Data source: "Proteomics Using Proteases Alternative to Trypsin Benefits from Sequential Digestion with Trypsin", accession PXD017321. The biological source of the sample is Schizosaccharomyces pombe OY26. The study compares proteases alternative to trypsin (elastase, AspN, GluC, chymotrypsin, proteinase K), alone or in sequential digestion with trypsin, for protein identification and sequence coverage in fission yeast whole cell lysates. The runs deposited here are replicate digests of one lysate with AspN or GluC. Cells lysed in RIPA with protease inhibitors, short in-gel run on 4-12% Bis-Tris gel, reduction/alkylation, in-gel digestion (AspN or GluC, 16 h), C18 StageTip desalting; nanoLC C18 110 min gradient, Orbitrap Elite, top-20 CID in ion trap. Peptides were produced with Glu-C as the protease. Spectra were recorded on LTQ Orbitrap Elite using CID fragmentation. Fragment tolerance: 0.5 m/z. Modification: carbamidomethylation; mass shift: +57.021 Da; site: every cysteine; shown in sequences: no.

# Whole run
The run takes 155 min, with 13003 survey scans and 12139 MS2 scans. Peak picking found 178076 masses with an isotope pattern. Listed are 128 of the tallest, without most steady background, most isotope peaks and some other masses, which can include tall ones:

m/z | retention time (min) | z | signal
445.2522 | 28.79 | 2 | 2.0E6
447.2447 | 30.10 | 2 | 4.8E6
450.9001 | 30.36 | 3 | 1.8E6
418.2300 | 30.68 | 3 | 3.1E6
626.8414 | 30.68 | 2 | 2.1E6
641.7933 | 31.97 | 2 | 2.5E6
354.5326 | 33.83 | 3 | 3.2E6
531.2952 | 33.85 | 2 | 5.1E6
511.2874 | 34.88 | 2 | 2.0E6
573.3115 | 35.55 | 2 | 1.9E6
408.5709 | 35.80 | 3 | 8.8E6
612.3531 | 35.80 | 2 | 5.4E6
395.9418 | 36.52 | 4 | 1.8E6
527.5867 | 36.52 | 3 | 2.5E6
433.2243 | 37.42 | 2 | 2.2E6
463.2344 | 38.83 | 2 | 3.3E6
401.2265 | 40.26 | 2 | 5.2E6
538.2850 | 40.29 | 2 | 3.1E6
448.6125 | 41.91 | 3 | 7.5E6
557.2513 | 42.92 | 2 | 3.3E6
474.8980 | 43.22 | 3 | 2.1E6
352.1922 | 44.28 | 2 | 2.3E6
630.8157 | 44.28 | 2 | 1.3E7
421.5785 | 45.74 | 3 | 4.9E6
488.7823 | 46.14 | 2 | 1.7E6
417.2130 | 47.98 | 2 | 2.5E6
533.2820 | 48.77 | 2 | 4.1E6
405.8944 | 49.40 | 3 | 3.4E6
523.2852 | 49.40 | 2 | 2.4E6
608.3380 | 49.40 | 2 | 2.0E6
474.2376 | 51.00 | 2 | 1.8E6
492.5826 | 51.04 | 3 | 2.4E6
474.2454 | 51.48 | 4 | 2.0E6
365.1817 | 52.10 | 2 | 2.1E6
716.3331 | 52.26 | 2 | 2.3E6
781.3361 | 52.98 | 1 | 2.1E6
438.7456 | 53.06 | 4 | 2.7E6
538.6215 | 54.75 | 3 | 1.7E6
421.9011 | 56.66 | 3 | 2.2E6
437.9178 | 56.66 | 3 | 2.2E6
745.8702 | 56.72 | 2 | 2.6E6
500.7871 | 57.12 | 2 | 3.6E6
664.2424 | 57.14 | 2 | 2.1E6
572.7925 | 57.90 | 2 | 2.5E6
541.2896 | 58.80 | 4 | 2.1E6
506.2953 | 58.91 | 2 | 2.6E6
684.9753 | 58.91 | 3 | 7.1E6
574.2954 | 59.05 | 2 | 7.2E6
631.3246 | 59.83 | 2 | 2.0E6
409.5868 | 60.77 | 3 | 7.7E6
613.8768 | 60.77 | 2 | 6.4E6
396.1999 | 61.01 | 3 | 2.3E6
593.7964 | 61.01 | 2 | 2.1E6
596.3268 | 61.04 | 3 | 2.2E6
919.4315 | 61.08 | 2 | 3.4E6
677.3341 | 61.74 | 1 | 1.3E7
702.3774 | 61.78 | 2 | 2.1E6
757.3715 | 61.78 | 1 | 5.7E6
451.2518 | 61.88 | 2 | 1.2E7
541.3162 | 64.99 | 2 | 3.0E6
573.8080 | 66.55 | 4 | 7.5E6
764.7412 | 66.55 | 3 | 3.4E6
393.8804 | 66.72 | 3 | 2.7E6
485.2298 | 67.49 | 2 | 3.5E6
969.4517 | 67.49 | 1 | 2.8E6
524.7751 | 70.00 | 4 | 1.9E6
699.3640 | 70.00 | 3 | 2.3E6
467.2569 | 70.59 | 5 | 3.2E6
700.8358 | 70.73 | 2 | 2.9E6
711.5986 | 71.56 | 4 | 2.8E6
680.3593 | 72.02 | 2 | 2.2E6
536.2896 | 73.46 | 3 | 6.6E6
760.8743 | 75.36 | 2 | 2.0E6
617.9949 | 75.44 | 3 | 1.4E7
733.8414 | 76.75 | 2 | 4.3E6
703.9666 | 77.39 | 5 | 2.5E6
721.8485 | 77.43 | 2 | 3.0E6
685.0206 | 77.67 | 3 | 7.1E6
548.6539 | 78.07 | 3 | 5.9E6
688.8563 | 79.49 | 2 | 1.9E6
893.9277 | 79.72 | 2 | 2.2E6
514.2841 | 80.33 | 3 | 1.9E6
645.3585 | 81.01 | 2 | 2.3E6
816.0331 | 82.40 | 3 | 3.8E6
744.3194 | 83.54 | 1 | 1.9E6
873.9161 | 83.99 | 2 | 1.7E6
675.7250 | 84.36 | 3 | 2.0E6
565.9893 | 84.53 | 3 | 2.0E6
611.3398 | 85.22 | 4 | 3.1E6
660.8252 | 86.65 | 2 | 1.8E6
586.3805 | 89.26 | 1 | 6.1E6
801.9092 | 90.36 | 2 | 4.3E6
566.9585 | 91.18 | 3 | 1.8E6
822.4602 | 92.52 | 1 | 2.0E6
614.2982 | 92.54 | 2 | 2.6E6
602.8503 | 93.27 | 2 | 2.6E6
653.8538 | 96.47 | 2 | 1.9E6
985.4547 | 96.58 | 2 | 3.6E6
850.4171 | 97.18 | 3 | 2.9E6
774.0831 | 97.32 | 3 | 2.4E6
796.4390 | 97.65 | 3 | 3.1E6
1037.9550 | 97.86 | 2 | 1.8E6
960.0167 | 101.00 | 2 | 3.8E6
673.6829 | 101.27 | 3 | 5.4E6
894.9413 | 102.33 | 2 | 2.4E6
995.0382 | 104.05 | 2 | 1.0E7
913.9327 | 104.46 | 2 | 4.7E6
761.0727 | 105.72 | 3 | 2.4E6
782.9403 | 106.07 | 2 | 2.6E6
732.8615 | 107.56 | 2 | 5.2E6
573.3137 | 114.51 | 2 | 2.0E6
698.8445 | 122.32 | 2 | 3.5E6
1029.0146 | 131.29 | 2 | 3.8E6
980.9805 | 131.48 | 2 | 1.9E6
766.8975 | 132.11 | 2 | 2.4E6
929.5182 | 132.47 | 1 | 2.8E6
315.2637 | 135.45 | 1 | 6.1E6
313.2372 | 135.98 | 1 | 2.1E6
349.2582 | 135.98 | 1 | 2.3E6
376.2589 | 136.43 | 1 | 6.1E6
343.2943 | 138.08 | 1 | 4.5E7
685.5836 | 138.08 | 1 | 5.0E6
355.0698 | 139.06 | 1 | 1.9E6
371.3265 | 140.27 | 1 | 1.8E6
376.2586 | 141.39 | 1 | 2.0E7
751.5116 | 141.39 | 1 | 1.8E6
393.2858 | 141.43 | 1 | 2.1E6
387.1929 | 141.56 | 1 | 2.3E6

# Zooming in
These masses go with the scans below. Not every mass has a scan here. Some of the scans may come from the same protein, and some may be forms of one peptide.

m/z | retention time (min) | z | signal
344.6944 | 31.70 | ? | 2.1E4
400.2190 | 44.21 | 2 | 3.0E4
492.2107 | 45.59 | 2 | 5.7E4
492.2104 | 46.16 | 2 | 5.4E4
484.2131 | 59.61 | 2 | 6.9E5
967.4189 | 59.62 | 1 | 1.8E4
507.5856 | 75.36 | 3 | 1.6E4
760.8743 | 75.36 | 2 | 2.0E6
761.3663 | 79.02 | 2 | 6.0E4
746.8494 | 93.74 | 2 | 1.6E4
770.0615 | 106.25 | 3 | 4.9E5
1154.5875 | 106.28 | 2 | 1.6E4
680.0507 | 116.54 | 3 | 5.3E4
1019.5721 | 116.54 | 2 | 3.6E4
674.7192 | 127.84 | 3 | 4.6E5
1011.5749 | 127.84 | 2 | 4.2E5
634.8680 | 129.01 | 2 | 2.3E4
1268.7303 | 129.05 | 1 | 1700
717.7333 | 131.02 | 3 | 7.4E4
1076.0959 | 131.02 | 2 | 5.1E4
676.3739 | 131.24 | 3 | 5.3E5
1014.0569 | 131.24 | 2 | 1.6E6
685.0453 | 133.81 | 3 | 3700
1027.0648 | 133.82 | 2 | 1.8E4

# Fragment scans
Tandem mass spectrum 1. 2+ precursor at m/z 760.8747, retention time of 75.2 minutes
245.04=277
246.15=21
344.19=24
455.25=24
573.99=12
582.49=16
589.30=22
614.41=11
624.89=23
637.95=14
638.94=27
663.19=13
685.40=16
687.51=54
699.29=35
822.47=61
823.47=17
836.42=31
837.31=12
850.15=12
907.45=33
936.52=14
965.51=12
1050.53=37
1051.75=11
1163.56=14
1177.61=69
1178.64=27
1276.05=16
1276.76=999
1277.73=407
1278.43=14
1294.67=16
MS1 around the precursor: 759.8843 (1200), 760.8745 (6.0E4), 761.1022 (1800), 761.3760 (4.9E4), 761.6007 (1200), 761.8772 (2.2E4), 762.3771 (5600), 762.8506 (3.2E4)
Interpretation: LINCIAHPEEVPE, 0.99
Labelled peaks:
  245.04 y2 +PE
  344.19 y3 +V
  699.29 y6 +PEE
  836.42 y7 +H
  907.45 y8 +A
  614.41 b5
  685.40 b6 +A
  822.47 b7 +H
  1177.61 b10 +PEE
  589.30 b10^2+
  1276.76 b11 +V
  687.51 b12^2+ +P
  455.25 y4-18
  823.47 b7 iso1
  837.31 y7 iso1
  1178.64 b10 iso1
  1277.73 b11 iso1

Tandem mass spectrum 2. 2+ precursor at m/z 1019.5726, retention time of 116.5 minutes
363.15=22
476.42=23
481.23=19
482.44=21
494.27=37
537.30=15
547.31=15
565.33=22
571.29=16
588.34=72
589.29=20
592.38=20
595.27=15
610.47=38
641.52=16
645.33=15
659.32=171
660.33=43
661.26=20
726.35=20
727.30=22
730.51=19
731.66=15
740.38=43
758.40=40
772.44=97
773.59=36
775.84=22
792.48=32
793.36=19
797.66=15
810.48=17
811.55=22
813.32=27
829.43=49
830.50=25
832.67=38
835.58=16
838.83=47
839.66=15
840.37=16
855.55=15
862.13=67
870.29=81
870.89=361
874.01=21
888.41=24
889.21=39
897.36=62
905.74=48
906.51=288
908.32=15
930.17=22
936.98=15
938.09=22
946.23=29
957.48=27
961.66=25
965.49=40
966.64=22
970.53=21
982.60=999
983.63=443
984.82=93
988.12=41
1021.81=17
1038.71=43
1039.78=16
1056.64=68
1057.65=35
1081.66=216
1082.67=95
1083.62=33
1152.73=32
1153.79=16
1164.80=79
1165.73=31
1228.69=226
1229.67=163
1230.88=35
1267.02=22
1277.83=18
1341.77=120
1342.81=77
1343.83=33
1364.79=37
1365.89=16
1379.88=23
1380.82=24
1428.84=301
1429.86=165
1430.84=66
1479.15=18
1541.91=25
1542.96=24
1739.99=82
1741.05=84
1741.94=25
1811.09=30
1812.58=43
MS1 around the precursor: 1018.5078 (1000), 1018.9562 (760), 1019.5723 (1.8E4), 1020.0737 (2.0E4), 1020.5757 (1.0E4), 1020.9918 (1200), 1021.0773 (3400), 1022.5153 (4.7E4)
Interpretation: VQAPTLSIM(ox)VPLLARGLNE, 0.99
Labelled peaks:
  588.34 y5
  659.32 y6 +A
  772.44 y7 +L
  982.60 y9 +PL
  1081.66 y10 +V
  1228.69 y11 +M(ox)
  1341.77 y12 +I
  1428.84 y13 +S
  1541.91 y14 +L
  1739.99 y16 +PT
  870.89 y16^2+
  1811.09 y17 +A
  610.47 b6
  810.48 b8 +SI
  957.48 b9 +M(ox)
  1056.64 b10 +V
  1379.88 b13 +PLL
  965.49 y9-17
  592.38 b6-18
  792.48 b8-18
  1038.71 b10-18
  589.29 y5 iso1
  660.33 y6 iso1
  773.59 y7 iso1
  793.36 b8-18 iso1
  966.64 y9-17 iso1
  983.63 y9 iso1
  1039.78 b10-18 iso1
  1057.65 b10 iso1
  1082.67 y10 iso1
  1229.67 y11 iso1
  1342.81 y12 iso1
  1380.82 b13 iso1
  1429.86 y13 iso1
  1542.96 y14 iso1
  1741.05 y16 iso1

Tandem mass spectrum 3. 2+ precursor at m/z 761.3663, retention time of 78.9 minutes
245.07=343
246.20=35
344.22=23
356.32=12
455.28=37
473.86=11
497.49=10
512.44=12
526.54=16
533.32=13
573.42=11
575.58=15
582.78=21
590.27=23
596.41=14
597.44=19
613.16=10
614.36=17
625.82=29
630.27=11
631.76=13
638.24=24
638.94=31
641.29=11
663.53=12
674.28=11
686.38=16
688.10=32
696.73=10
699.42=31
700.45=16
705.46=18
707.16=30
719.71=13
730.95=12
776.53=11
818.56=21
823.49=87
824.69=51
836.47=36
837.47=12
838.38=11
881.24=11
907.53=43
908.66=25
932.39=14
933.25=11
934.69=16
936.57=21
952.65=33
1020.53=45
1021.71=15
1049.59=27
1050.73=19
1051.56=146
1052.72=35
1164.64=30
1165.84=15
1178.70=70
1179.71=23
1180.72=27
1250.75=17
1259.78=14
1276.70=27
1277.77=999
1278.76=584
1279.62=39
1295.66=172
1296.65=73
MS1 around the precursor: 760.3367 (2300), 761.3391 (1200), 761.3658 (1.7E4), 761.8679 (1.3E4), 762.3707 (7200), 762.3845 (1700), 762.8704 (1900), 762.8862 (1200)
Compared with scan 1, this peptide measures about 0.98 Da heavier. Shared peaks include scan 1's y2, y3, y6, y7 and y8.
Interpretation: LIN(deam)CIAHPEEVPE, 0.98
Labelled peaks:
  245.07 y2 +PE
  344.22 y3 +V
  699.42 y6 +PEE
  836.47 y7 +H
  907.53 y8 +A
  1020.53 y9 +I
  1180.72 y10 +C
  1295.66 y11 +N(deam)
  823.49 b7
  1049.59 b9 +PE
  1178.70 b10 +E
  1277.77 b11 +V
  455.28 y4-18
  818.56 y7-18
  700.45 y6 iso1
  837.47 y7 iso1
  908.66 y8 iso1
  1021.71 y9 iso1
  1050.73 b9 iso1
  1179.71 b10 iso1
  1278.76 b11 iso1
  1296.65 y11 iso1

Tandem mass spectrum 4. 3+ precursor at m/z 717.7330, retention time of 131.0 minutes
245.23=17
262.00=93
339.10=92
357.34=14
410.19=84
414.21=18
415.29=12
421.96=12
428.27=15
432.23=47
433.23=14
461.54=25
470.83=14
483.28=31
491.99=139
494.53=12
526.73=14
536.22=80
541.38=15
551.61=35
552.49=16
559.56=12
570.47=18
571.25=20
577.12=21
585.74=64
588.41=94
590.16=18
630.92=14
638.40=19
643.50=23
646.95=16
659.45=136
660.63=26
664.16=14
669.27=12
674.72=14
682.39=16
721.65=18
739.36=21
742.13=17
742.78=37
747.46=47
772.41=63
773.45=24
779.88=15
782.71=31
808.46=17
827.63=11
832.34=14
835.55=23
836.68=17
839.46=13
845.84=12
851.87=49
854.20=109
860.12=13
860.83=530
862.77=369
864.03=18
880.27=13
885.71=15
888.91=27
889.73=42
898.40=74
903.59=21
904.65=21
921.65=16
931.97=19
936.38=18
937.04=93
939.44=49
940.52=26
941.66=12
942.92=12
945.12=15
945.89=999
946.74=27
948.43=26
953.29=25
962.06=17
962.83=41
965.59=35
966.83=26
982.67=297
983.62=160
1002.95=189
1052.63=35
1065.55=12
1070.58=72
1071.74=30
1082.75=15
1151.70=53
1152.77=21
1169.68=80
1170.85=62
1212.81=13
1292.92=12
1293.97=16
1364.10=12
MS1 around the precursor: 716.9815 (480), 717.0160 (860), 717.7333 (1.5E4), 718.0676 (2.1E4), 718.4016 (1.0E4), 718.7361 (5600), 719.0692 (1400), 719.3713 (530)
Relative to scan 2, the neutral mass is about 113.05 Da heavier. Recurring here: scan 2's y5, y6, y7 and y9. Shifted by that mass: scan 2's b9 to 1070.58 (b10 here), b10 to 1169.68 (b11 here).
Interpretation: EVQAPTLSIMVPLLARGLNE, 0.99
Labelled peaks:
  262.00 y2 +NE
  432.23 y4 +GL
  588.41 y5 +R
  659.45 y6 +A
  772.41 y7 +L
  982.67 y9 +PL
  491.99 y9^2+
  862.77 y16^2+
  739.36 b7
  939.44 b9 +SI
  1070.58 b10 +M
  536.22 b10^2+
  1169.68 b11 +V
  782.71 b15^2+
  860.83 b16^2+ +R
  945.89 b18^2+ +GL
  571.25 y5-17
  965.59 y9-17
  339.10 b3-18
  410.19 b4-18
  1052.63 b10-18
  1151.70 b11-18
  1002.95 b19^2+ or y19-18^2+
  433.23 y4 iso1
  660.63 y6 iso1
  940.52 b9 iso1
  983.62 y9 iso1
  1071.74 b10 iso1
  1152.77 b11-18 iso1
  1170.85 b11 iso1

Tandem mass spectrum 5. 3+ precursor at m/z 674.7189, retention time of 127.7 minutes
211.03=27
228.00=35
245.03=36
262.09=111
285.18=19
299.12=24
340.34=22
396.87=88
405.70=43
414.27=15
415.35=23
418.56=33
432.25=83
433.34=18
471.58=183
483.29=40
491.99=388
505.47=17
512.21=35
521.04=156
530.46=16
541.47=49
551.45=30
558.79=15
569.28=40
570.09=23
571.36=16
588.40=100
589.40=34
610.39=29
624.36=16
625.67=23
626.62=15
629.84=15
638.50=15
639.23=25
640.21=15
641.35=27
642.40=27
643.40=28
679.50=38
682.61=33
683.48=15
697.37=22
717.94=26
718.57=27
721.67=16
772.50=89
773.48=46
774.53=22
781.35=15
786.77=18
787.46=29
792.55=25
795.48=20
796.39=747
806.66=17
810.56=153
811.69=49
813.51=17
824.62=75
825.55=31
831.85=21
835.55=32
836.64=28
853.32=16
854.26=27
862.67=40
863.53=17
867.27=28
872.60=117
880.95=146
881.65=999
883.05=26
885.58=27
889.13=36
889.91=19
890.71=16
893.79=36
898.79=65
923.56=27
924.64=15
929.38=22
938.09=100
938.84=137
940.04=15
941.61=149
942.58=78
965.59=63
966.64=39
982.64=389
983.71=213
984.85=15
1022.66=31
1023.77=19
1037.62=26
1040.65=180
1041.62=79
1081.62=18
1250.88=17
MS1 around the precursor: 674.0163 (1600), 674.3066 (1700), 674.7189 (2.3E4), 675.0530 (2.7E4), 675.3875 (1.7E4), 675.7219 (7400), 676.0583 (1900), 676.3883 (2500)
Relative to scan 2, the neutral mass is about 16.00 Da lighter. Shared peaks include that scan's b6, b8, y5, y7 and y9. Moved by the same mass, divided by the ion's charge: scan 2's b9 to 941.61, b10 to 1040.65, y16^2+ to 862.67.
Interpretation: VQAPTLSIMVPLLARGLNE, 0.99
Labelled peaks:
  262.09 y2 +NE
  432.25 y4 +GL
  588.40 y5 +R
  772.50 y7 +LA
  885.58 y8 +L
  982.64 y9 +P
  491.99 y9^2+
  541.47 y10^2+ +V
  862.67 y16^2+
  610.39 b6
  697.37 b7 +S
  810.56 b8 +I
  941.61 b9 +M
  471.58 b9^2+
  1040.65 b10 +V
  521.04 b10^2+
  682.61 b13^2+ +PLL
  796.39 b15^2+ +AR
  824.62 b16^2+ +G
  880.95 b17^2+ +L
  938.09 b18^2+ +N
  641.35 y6-18
  642.40 y6-17
  965.59 y9-17
  679.50 b7-18
  792.55 b8-18
  923.56 b9-18
  1022.66 b10-18
  433.34 y4 iso1
  589.40 y5 iso1
  773.48 y7 iso1
  811.69 b8 iso1
  924.64 b9-18 iso1
  942.58 b9 iso1
  966.64 y9-17 iso1
  983.71 y9 iso1
  1023.77 b10-18 iso1
  1041.62 b10 iso1

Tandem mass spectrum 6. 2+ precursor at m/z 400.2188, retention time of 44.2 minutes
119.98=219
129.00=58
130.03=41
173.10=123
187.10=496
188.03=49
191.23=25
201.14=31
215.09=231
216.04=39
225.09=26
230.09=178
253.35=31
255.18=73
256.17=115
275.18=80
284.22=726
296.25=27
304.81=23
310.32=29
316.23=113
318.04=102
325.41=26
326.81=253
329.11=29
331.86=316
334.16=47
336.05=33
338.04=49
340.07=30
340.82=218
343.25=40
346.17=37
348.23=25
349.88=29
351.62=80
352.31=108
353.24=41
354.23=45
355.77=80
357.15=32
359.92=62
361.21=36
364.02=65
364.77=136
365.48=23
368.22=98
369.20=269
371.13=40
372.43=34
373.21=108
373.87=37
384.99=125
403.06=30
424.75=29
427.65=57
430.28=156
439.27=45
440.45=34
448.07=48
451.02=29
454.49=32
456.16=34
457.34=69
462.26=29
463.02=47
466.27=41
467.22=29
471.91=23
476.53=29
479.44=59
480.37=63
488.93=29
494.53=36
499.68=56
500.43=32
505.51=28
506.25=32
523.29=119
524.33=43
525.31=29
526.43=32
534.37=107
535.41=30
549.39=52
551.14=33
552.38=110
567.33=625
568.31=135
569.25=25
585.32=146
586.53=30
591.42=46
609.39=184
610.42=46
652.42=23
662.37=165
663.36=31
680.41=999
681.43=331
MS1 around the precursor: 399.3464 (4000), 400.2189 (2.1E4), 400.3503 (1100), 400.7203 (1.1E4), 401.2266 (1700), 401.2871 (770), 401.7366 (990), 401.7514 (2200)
Interpretation: TIHSLGAT, 0.99
Labelled peaks:
  119.98 y1 +T
  361.21 y4 +LGA
  585.32 y6 +HS
  215.09 b2 +TI
  352.31 b3 +H
  439.27 b4 +S
  552.38 b5 +L
  609.39 b6 +G
  680.41 b7 +A
  173.10 y2-18
  343.25 y4-18
  430.28 y5-18
  284.22 y6-18^2+
  534.37 b5-18
  662.37 b7-18
  187.10 a2
  340.82 b7^2+ or y7-18^2+
  535.41 b5-18 iso1
  610.42 b6 iso1
  663.36 b7-18 iso1
  681.43 b7 iso1

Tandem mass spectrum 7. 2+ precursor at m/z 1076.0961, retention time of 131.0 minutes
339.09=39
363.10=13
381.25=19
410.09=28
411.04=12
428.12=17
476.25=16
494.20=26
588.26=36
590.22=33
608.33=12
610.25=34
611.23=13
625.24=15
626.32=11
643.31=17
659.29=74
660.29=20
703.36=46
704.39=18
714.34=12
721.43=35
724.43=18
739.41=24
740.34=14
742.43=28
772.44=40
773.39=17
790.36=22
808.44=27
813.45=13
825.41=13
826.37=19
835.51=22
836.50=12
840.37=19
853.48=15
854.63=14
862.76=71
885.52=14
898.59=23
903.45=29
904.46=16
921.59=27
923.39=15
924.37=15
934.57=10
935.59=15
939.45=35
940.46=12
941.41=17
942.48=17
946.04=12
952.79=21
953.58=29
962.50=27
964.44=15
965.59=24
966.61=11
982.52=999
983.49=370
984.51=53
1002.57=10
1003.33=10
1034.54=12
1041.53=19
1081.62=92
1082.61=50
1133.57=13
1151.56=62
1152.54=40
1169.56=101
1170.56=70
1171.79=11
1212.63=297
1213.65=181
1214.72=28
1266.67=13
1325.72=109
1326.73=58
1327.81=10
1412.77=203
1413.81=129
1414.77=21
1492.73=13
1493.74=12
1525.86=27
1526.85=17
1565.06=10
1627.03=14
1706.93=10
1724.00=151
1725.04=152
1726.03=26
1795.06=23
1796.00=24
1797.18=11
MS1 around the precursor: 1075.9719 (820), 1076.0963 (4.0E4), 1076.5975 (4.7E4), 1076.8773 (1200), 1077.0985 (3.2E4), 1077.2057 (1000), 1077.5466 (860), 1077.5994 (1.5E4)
The same neutral mass as scan 4, at another charge and at about the same time. Shared peaks include that scan's b7, b9, b11, y5, y6, y7 and y9.
Interpretation: EVQAPTLSIMVPLLARGLNE, 0.99
Labelled peaks:
  588.26 y5
  659.29 y6 +A
  772.44 y7 +L
  982.52 y9 +PL
  1081.62 y10 +V
  1212.63 y11 +M
  1325.72 y12 +I
  1412.77 y13 +S
  1525.86 y14 +L
  1724.00 y16 +PT
  1795.06 y17 +A
  739.41 b7
  939.45 b9 +SI
  1169.56 b11 +MV
  965.59 y9-17
  339.09 b3-18
  410.09 b4-18
  721.43 b7-18
  808.44 b8-18
  921.59 b9-18
  1151.56 b11-18
  660.29 y6 iso1
  740.34 b7 iso1
  773.39 y7 iso1
  940.46 b9 iso1
  966.61 y9-17 iso1
  983.49 y9 iso1
  1082.61 y10 iso1
  1170.56 b11 iso1
  1213.65 y11 iso1
  1326.73 y12 iso1
  1413.81 y13 iso1
  1526.85 y14 iso1
  1725.04 y16 iso1
  1796.00 y17 iso1

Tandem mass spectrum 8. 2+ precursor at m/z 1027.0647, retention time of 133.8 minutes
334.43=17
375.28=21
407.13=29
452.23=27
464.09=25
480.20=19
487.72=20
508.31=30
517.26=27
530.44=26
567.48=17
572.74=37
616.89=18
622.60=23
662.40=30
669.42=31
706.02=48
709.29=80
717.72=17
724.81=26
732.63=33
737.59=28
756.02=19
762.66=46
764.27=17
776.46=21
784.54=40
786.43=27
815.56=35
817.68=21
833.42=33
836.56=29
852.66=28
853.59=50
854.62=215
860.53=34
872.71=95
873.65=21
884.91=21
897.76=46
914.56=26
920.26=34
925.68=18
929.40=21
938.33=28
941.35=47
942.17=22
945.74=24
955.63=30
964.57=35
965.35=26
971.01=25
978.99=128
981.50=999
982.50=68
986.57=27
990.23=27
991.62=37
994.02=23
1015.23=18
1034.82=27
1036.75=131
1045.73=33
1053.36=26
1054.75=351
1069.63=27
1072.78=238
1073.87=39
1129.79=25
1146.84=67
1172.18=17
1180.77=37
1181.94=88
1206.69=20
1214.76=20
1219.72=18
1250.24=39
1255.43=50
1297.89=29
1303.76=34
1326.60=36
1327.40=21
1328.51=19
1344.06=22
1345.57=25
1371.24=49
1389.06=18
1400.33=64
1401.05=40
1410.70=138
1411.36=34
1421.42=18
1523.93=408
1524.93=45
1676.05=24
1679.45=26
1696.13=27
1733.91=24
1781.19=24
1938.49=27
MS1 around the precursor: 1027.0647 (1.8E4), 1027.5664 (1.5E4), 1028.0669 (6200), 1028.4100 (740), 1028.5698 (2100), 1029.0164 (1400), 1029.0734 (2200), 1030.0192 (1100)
Interpretation: (+26)-VAPSQLSYSLPQIIPVVSE, 0.85
Labelled peaks:
  530.44 y5
  981.50 y9
  1181.94 y11 +SL
  622.60 b6
  709.29 b7 +S
  872.71 b8 +Y
  1072.78 b10 +SL
  1297.89 b12 +PQ
  1410.70 b13 +I
  1523.93 b14 +I
  964.57 y9-17
  854.62 b8-18
  1054.75 b10-18
  873.65 b8 iso1
  982.50 y9 iso1
  1073.87 b10 iso1
  1524.93 b14 iso1

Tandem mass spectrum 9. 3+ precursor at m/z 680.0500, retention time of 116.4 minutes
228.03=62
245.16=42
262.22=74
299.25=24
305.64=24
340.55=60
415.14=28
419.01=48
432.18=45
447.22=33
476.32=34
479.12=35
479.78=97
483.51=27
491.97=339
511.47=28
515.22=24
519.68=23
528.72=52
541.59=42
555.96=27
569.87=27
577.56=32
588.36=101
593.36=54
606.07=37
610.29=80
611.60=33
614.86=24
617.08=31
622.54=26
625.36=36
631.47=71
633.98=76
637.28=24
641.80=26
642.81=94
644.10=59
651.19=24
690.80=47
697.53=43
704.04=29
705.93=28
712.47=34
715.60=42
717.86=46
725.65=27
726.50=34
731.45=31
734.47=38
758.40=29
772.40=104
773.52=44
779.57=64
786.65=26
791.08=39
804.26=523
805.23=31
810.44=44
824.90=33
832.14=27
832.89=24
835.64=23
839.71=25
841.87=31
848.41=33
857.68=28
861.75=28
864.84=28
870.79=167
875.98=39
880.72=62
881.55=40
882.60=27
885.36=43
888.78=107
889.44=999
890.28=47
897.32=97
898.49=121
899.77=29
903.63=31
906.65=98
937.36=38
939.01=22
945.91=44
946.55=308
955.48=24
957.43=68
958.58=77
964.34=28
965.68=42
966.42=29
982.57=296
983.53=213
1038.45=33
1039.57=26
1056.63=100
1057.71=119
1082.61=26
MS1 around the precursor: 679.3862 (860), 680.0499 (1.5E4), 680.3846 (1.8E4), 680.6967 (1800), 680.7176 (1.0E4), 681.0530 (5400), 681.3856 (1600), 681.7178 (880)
The same neutral mass as scan 2, at another charge and at about the same time. Recurring here: that scan's b6, b8, b9, b10, y5, y7, y9 and y16^2+.
Interpretation: VQAPTLSIM(ox)VPLLARGLNE, 0.99
Labelled peaks:
  262.22 y2 +NE
  432.18 y4 +GL
  588.36 y5 +R
  772.40 y7 +LA
  982.57 y9 +PL
  491.97 y9^2+
  870.79 y16^2+
  228.03 b2 +VQ
  299.25 b3 +A
  610.29 b6 +PTL
  810.44 b8 +SI
  957.43 b9 +M(ox)
  1056.63 b10 +V
  804.26 b15^2+
  889.44 b17^2+ +GL
  897.32 y17-18^2+ or y17-17^2+
  773.52 y7 iso1
  983.53 y9 iso1

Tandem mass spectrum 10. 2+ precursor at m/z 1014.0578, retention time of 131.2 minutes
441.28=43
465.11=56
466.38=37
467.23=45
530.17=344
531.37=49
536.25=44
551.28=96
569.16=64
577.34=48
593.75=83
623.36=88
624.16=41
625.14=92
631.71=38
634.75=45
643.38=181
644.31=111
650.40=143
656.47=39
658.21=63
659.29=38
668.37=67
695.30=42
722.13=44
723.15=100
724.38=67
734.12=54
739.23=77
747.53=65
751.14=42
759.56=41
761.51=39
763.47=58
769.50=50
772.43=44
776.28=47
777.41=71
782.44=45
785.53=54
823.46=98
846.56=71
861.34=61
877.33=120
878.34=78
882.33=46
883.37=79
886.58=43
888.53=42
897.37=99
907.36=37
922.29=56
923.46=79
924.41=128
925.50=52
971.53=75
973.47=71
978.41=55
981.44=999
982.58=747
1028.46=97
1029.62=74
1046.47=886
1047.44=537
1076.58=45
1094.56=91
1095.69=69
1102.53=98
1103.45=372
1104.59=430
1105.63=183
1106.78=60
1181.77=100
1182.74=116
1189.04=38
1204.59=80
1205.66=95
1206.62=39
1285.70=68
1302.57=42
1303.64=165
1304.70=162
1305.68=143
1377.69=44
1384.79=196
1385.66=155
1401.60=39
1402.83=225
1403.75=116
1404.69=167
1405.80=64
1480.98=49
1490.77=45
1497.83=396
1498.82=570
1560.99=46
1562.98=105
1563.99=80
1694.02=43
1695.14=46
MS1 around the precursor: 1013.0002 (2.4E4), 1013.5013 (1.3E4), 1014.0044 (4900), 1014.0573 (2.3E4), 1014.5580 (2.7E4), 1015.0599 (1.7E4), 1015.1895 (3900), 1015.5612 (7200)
Relative to scan 8, this peptide measures about 26.01 Da lighter. The peaks in common include scan 8's y5, y9 and y11. Moved by the same mass: scan 8's b8 to 846.56, b10 to 1046.47, b13 to 1384.79, b14 to 1497.83.
Interpretation: VAPSQLSYSLPQIIPVVSE, 0.90
Labelled peaks:
  530.17 y5
  643.38 y6 +I
  981.44 y9 +PQI
  1094.56 y10 +L
  1181.77 y11 +S
  846.56 b8
  1046.47 b10 +SL
  1384.79 b13 +PQI
  1497.83 b14 +I
  1694.02 b16 +PV
  1076.58 y10-18
  465.11 b5-18
  466.38 b5-17
  1028.46 b10-18
  982.58 y9 iso1
  1047.44 b10 iso1
  1095.69 y10 iso1
  1385.66 b13 iso1
  1695.14 b16 iso1

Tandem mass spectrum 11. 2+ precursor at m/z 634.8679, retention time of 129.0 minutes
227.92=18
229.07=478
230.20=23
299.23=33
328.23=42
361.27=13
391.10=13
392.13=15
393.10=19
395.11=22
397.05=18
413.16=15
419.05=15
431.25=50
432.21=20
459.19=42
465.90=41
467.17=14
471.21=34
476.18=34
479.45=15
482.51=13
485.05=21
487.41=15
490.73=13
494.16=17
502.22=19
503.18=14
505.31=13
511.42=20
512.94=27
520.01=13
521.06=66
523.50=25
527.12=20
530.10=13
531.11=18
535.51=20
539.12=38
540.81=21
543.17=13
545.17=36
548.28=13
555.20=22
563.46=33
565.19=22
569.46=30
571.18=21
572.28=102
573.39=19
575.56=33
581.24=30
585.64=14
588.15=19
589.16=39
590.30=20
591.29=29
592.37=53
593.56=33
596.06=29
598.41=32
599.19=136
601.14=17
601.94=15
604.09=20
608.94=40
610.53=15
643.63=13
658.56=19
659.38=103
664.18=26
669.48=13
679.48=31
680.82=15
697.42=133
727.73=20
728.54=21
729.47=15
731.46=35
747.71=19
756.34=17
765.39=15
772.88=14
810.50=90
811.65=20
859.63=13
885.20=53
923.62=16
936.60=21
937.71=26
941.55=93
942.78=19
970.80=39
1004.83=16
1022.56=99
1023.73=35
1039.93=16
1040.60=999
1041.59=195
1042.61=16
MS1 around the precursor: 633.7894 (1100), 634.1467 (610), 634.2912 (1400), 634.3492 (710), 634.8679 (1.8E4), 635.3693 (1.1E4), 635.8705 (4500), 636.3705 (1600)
Compared with scan 5, the neutral mass is about 753.41 Da lighter. Recurring here: scan 5's b7, b8, b9 and b10. Shifted by that mass: scan 5's y9 to 229.07 (y2 here).
Interpretation: VQAPTLSIMVPL, 0.99
Labelled peaks:
  229.07 y2 +PL
  328.23 y3 +V
  459.19 y4 +M
  572.28 y5 +I
  659.38 y6 +S
  1041.59 y10
  299.23 b3 +VQA
  697.42 b7
  810.50 b8 +I
  941.55 b9 +M
  1040.60 b10 +V
  592.37 b6-18
  679.48 b7-18
  1022.56 b10-18
  573.39 y5 iso1
  811.65 b8 iso1
  1023.73 b10-18 iso1
  1042.61 y10 iso1

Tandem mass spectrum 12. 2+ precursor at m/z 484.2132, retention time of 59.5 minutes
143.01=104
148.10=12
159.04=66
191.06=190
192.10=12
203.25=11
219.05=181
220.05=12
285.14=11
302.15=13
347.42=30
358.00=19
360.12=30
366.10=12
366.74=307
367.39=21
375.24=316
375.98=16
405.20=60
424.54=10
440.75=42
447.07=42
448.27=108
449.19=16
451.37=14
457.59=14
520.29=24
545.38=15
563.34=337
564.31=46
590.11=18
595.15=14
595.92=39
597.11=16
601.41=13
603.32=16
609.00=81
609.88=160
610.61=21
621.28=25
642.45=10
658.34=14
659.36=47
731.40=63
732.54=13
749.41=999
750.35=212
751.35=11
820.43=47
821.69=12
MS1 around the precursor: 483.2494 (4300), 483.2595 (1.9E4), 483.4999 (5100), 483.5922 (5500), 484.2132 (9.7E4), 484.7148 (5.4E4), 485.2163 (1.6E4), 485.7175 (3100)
Interpretation: SMWDTKAE, 0.99
Labelled peaks:
  347.42 y3 +KAE
  448.27 y4 +T
  563.34 y5 +D
  749.41 y6 +W
  440.75 y7^2+ +M
  405.20 b3 +SMW
  520.29 b4 +D
  621.28 b5 +T
  820.43 b7 +KA
  191.06 a2
  219.05 b2 or y2
  375.24 y6^2+ or b6^2+
  159.04 immonium W
  449.19 y4 iso1
  564.31 y5 iso1
  750.35 y6 iso1

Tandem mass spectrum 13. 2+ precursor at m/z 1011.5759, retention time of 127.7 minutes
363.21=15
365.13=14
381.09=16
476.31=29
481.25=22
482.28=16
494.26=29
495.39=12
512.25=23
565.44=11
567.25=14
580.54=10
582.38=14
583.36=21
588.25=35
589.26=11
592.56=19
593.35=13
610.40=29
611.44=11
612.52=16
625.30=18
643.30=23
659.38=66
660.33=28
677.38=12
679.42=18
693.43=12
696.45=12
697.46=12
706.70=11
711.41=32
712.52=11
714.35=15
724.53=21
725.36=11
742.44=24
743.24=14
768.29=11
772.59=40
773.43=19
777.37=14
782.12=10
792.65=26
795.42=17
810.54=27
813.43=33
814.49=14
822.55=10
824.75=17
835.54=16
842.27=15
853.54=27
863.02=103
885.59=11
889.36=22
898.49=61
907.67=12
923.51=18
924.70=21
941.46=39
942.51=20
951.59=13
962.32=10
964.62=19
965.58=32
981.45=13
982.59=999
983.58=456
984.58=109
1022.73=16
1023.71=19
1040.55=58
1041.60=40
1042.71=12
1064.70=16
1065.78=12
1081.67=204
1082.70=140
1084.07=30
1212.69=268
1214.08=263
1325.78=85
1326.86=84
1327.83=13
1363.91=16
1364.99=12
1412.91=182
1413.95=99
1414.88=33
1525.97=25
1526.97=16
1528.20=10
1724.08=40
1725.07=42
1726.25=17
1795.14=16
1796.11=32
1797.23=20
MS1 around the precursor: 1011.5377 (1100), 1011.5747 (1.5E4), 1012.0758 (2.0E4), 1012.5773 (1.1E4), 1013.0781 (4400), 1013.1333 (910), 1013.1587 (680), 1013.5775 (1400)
The same neutral mass as scan 5, in a different charge state and at about the same time. The peaks in common include that scan's b6, b8, b9, b10, y5, y7 and y9.
Interpretation: VQAPTLSIMVPLLARGLNE, 0.99
Labelled peaks:
  588.25 y5
  659.38 y6 +A
  772.59 y7 +L
  982.59 y9 +PL
  1081.67 y10 +V
  1212.69 y11 +M
  1325.78 y12 +I
  1412.91 y13 +S
  1525.97 y14 +L
  1724.08 y16 +PT
  898.49 y17^2+ +A
  610.40 b6
  810.54 b8 +SI
  941.46 b9 +M
  1040.55 b10 +V
  965.58 y9-17
  853.54 y16-18^2+
  589.26 y5 iso1
  611.44 b6 iso1
  660.33 y6 iso1
  773.43 y7 iso1
  942.51 b9 iso1
  983.58 y9 iso1
  1041.60 b10 iso1
  1082.70 y10 iso1
  1326.86 y12 iso1
  1413.95 y13 iso1
  1526.97 y14 iso1
  1725.07 y16 iso1

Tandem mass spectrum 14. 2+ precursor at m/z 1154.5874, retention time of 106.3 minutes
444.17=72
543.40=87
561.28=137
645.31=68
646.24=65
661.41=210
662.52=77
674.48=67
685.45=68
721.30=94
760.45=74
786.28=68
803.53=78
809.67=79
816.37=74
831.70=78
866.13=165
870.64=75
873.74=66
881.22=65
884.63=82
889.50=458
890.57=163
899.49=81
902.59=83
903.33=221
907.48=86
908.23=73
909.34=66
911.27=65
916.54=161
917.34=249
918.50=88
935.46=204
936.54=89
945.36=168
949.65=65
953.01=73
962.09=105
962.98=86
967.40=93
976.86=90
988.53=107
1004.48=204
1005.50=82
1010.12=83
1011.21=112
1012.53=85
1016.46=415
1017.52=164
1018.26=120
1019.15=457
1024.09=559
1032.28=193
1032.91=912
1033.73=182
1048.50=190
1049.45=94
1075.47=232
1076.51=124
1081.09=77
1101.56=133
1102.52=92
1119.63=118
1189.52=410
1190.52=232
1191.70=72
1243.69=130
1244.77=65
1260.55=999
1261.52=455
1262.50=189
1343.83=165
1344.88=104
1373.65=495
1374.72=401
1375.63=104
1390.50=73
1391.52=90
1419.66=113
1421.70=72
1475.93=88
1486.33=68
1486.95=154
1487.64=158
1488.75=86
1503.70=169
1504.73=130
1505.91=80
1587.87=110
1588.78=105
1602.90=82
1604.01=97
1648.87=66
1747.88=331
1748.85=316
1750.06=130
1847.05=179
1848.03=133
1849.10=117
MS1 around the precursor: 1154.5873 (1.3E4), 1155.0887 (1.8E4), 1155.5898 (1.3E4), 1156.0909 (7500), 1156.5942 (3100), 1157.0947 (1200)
Interpretation: TMTKVCTLIANADIDRFIPE, 0.99
Labelled peaks:
  661.41 y5
  889.50 y7 +ID
  1004.48 y8 +D
  1075.47 y9 +A
  1189.52 y10 +N
  1260.55 y11 +A
  1373.65 y12 +I
  1587.87 y14 +TL
  1747.88 y15 +C
  1847.05 y16 +V
  561.28 b5
  721.30 b6 +C
  935.46 b8 +TL
  1048.50 b9 +I
  1119.63 b10 +A
  1419.66 b13 +NAD
  902.59 b16^2+ +IDR
  1081.09 b19^2+ +FIP
  444.17 b4-18
  917.34 b8-18
  1101.56 b10-18
  907.48 a8
  662.52 y5 iso1
  890.57 y7 iso1
  936.54 b8 iso1
  1005.50 y8 iso1
  1049.45 b9 iso1
  1076.51 y9 iso1
  1190.52 y10 iso1
  1261.52 y11 iso1
  1374.72 y12 iso1
  1588.78 y14 iso1
  1748.85 y15 iso1
  1848.03 y16 iso1

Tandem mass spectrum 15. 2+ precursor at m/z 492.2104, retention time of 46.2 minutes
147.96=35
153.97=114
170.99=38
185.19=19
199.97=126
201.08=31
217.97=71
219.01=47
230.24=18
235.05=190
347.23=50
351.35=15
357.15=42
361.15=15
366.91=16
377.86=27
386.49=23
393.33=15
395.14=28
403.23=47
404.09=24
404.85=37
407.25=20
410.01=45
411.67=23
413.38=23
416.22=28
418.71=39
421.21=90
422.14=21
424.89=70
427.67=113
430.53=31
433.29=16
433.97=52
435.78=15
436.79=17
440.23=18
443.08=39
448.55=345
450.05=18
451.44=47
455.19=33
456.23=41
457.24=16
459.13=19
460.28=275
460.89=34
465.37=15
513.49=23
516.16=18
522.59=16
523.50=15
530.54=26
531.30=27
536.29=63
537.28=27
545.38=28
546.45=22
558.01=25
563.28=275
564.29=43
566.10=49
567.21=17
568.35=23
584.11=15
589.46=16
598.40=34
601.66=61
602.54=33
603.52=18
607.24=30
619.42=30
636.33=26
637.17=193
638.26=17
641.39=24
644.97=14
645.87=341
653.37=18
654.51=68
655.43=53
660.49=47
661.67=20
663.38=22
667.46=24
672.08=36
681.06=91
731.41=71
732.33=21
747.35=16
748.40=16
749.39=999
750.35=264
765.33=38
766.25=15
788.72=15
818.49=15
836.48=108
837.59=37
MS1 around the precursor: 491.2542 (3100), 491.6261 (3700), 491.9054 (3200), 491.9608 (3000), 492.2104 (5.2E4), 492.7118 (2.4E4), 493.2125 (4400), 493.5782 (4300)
Compared with scan 12, this peptide measures about 15.99 Da heavier. Shared peaks include scan 12's y3, y5 and y6. Shifted by that mass: scan 12's b3 to 421.21, b4 to 536.29, b5 to 637.17, b7 to 836.48.
Interpretation: SM(ox)WDTKAE, 0.99
Labelled peaks:
  147.96 y1 +E
  347.23 y3 +KA
  563.28 y5 +DT
  749.39 y6 +W
  235.05 b2 +SM(ox)
  421.21 b3 +W
  536.29 b4 +D
  637.17 b5 +T
  765.33 b6 +K
  836.48 b7 +A
  545.38 y5-18
  731.41 y6-18
  403.23 b3-18
  448.55 y4 or y7^2+
  422.14 b3 iso1
  537.28 b4 iso1
  564.29 y5 iso1
  638.26 b5 iso1
  750.35 y6 iso1
  766.25 b6 iso1
  837.59 b7 iso1

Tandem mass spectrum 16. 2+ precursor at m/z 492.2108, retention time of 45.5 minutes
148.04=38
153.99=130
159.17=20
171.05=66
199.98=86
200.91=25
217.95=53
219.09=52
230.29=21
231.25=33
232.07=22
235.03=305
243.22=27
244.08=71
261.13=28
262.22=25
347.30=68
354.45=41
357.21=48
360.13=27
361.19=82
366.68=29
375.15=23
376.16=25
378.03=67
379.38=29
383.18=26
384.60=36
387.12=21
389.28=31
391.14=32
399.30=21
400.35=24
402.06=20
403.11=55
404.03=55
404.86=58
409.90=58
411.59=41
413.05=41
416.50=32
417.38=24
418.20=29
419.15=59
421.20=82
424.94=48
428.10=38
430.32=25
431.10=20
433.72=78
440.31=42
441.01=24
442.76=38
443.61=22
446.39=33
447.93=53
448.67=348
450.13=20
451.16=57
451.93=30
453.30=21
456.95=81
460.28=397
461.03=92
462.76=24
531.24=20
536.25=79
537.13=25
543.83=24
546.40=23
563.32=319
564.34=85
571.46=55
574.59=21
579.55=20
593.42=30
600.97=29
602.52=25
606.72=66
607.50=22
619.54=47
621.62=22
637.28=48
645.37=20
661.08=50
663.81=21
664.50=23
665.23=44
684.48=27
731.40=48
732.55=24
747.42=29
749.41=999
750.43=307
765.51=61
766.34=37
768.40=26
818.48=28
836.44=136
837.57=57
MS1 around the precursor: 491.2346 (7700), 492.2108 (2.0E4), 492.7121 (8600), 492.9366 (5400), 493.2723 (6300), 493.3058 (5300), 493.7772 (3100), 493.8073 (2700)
The same precursor as scan 15. Shared peaks include that scan's b3, b4, b5, b7, y1, y3, y5 and y6.
Interpretation: SM(ox)WDTKAE, 0.99
Labelled peaks:
  148.04 y1 +E
  347.30 y3 +KA
  563.32 y5 +DT
  749.41 y6 +W
  448.67 y7^2+ +M(ox)
  235.03 b2 +SM(ox)
  421.20 b3 +W
  536.25 b4 +D
  637.28 b5 +T
  836.44 b7 +KA
  430.32 y4-18
  731.40 y6-18
  747.42 b6-18
  159.17 immonium W
  537.13 b4 iso1
  564.34 y5 iso1
  732.55 y6-18 iso1
  750.43 y6 iso1
  837.57 b7 iso1

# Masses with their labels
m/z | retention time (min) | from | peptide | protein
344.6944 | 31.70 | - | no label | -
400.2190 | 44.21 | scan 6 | TIHSLGAT | tef3
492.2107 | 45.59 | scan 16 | SM(ox)WDTKAE | tef3
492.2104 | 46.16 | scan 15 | SM(ox)WDTKAE | tef3
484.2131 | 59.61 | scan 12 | SMWDTKAE | tef3
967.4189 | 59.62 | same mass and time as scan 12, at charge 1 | SMWDTKAE | tef3
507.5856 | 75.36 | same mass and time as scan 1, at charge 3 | LINCIAHPEEVPE | tef3
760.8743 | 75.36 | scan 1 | LINCIAHPEEVPE | tef3
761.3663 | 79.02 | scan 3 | LIN(deam)CIAHPEEVPE | tef3
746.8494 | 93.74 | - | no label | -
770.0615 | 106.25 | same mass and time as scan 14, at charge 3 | TMTKVCTLIANADIDRFIPE | tef3
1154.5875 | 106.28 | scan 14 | TMTKVCTLIANADIDRFIPE | tef3
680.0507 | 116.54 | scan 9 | VQAPTLSIM(ox)VPLLARGLNE | tef3
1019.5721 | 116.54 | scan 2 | VQAPTLSIM(ox)VPLLARGLNE | tef3
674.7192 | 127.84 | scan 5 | VQAPTLSIMVPLLARGLNE | tef3
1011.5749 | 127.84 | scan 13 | VQAPTLSIMVPLLARGLNE | tef3
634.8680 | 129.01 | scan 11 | VQAPTLSIMVPL | tef3
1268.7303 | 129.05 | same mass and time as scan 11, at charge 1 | VQAPTLSIMVPL | tef3
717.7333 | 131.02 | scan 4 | EVQAPTLSIMVPLLARGLNE | tef3
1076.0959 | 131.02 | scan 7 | EVQAPTLSIMVPLLARGLNE | tef3
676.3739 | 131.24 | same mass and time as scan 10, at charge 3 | VAPSQLSYSLPQIIPVVSE | tef3
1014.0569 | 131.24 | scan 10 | VAPSQLSYSLPQIIPVVSE | tef3
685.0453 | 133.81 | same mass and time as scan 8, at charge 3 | (+26)-VAPSQLSYSLPQIIPVVSE | tef3
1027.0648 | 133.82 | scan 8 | (+26)-VAPSQLSYSLPQIIPVVSE | tef3

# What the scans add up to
- Scans 1, 2, 3, 4, 5, 6, 7, 8, 9, 10, 11, 12, 13, 14, 15 and 16: 8 peptides of Elongation factor 3 (tef3, O94489). These scans cover residues 164-190, 198-238 and 243-262 of its 1047 residues.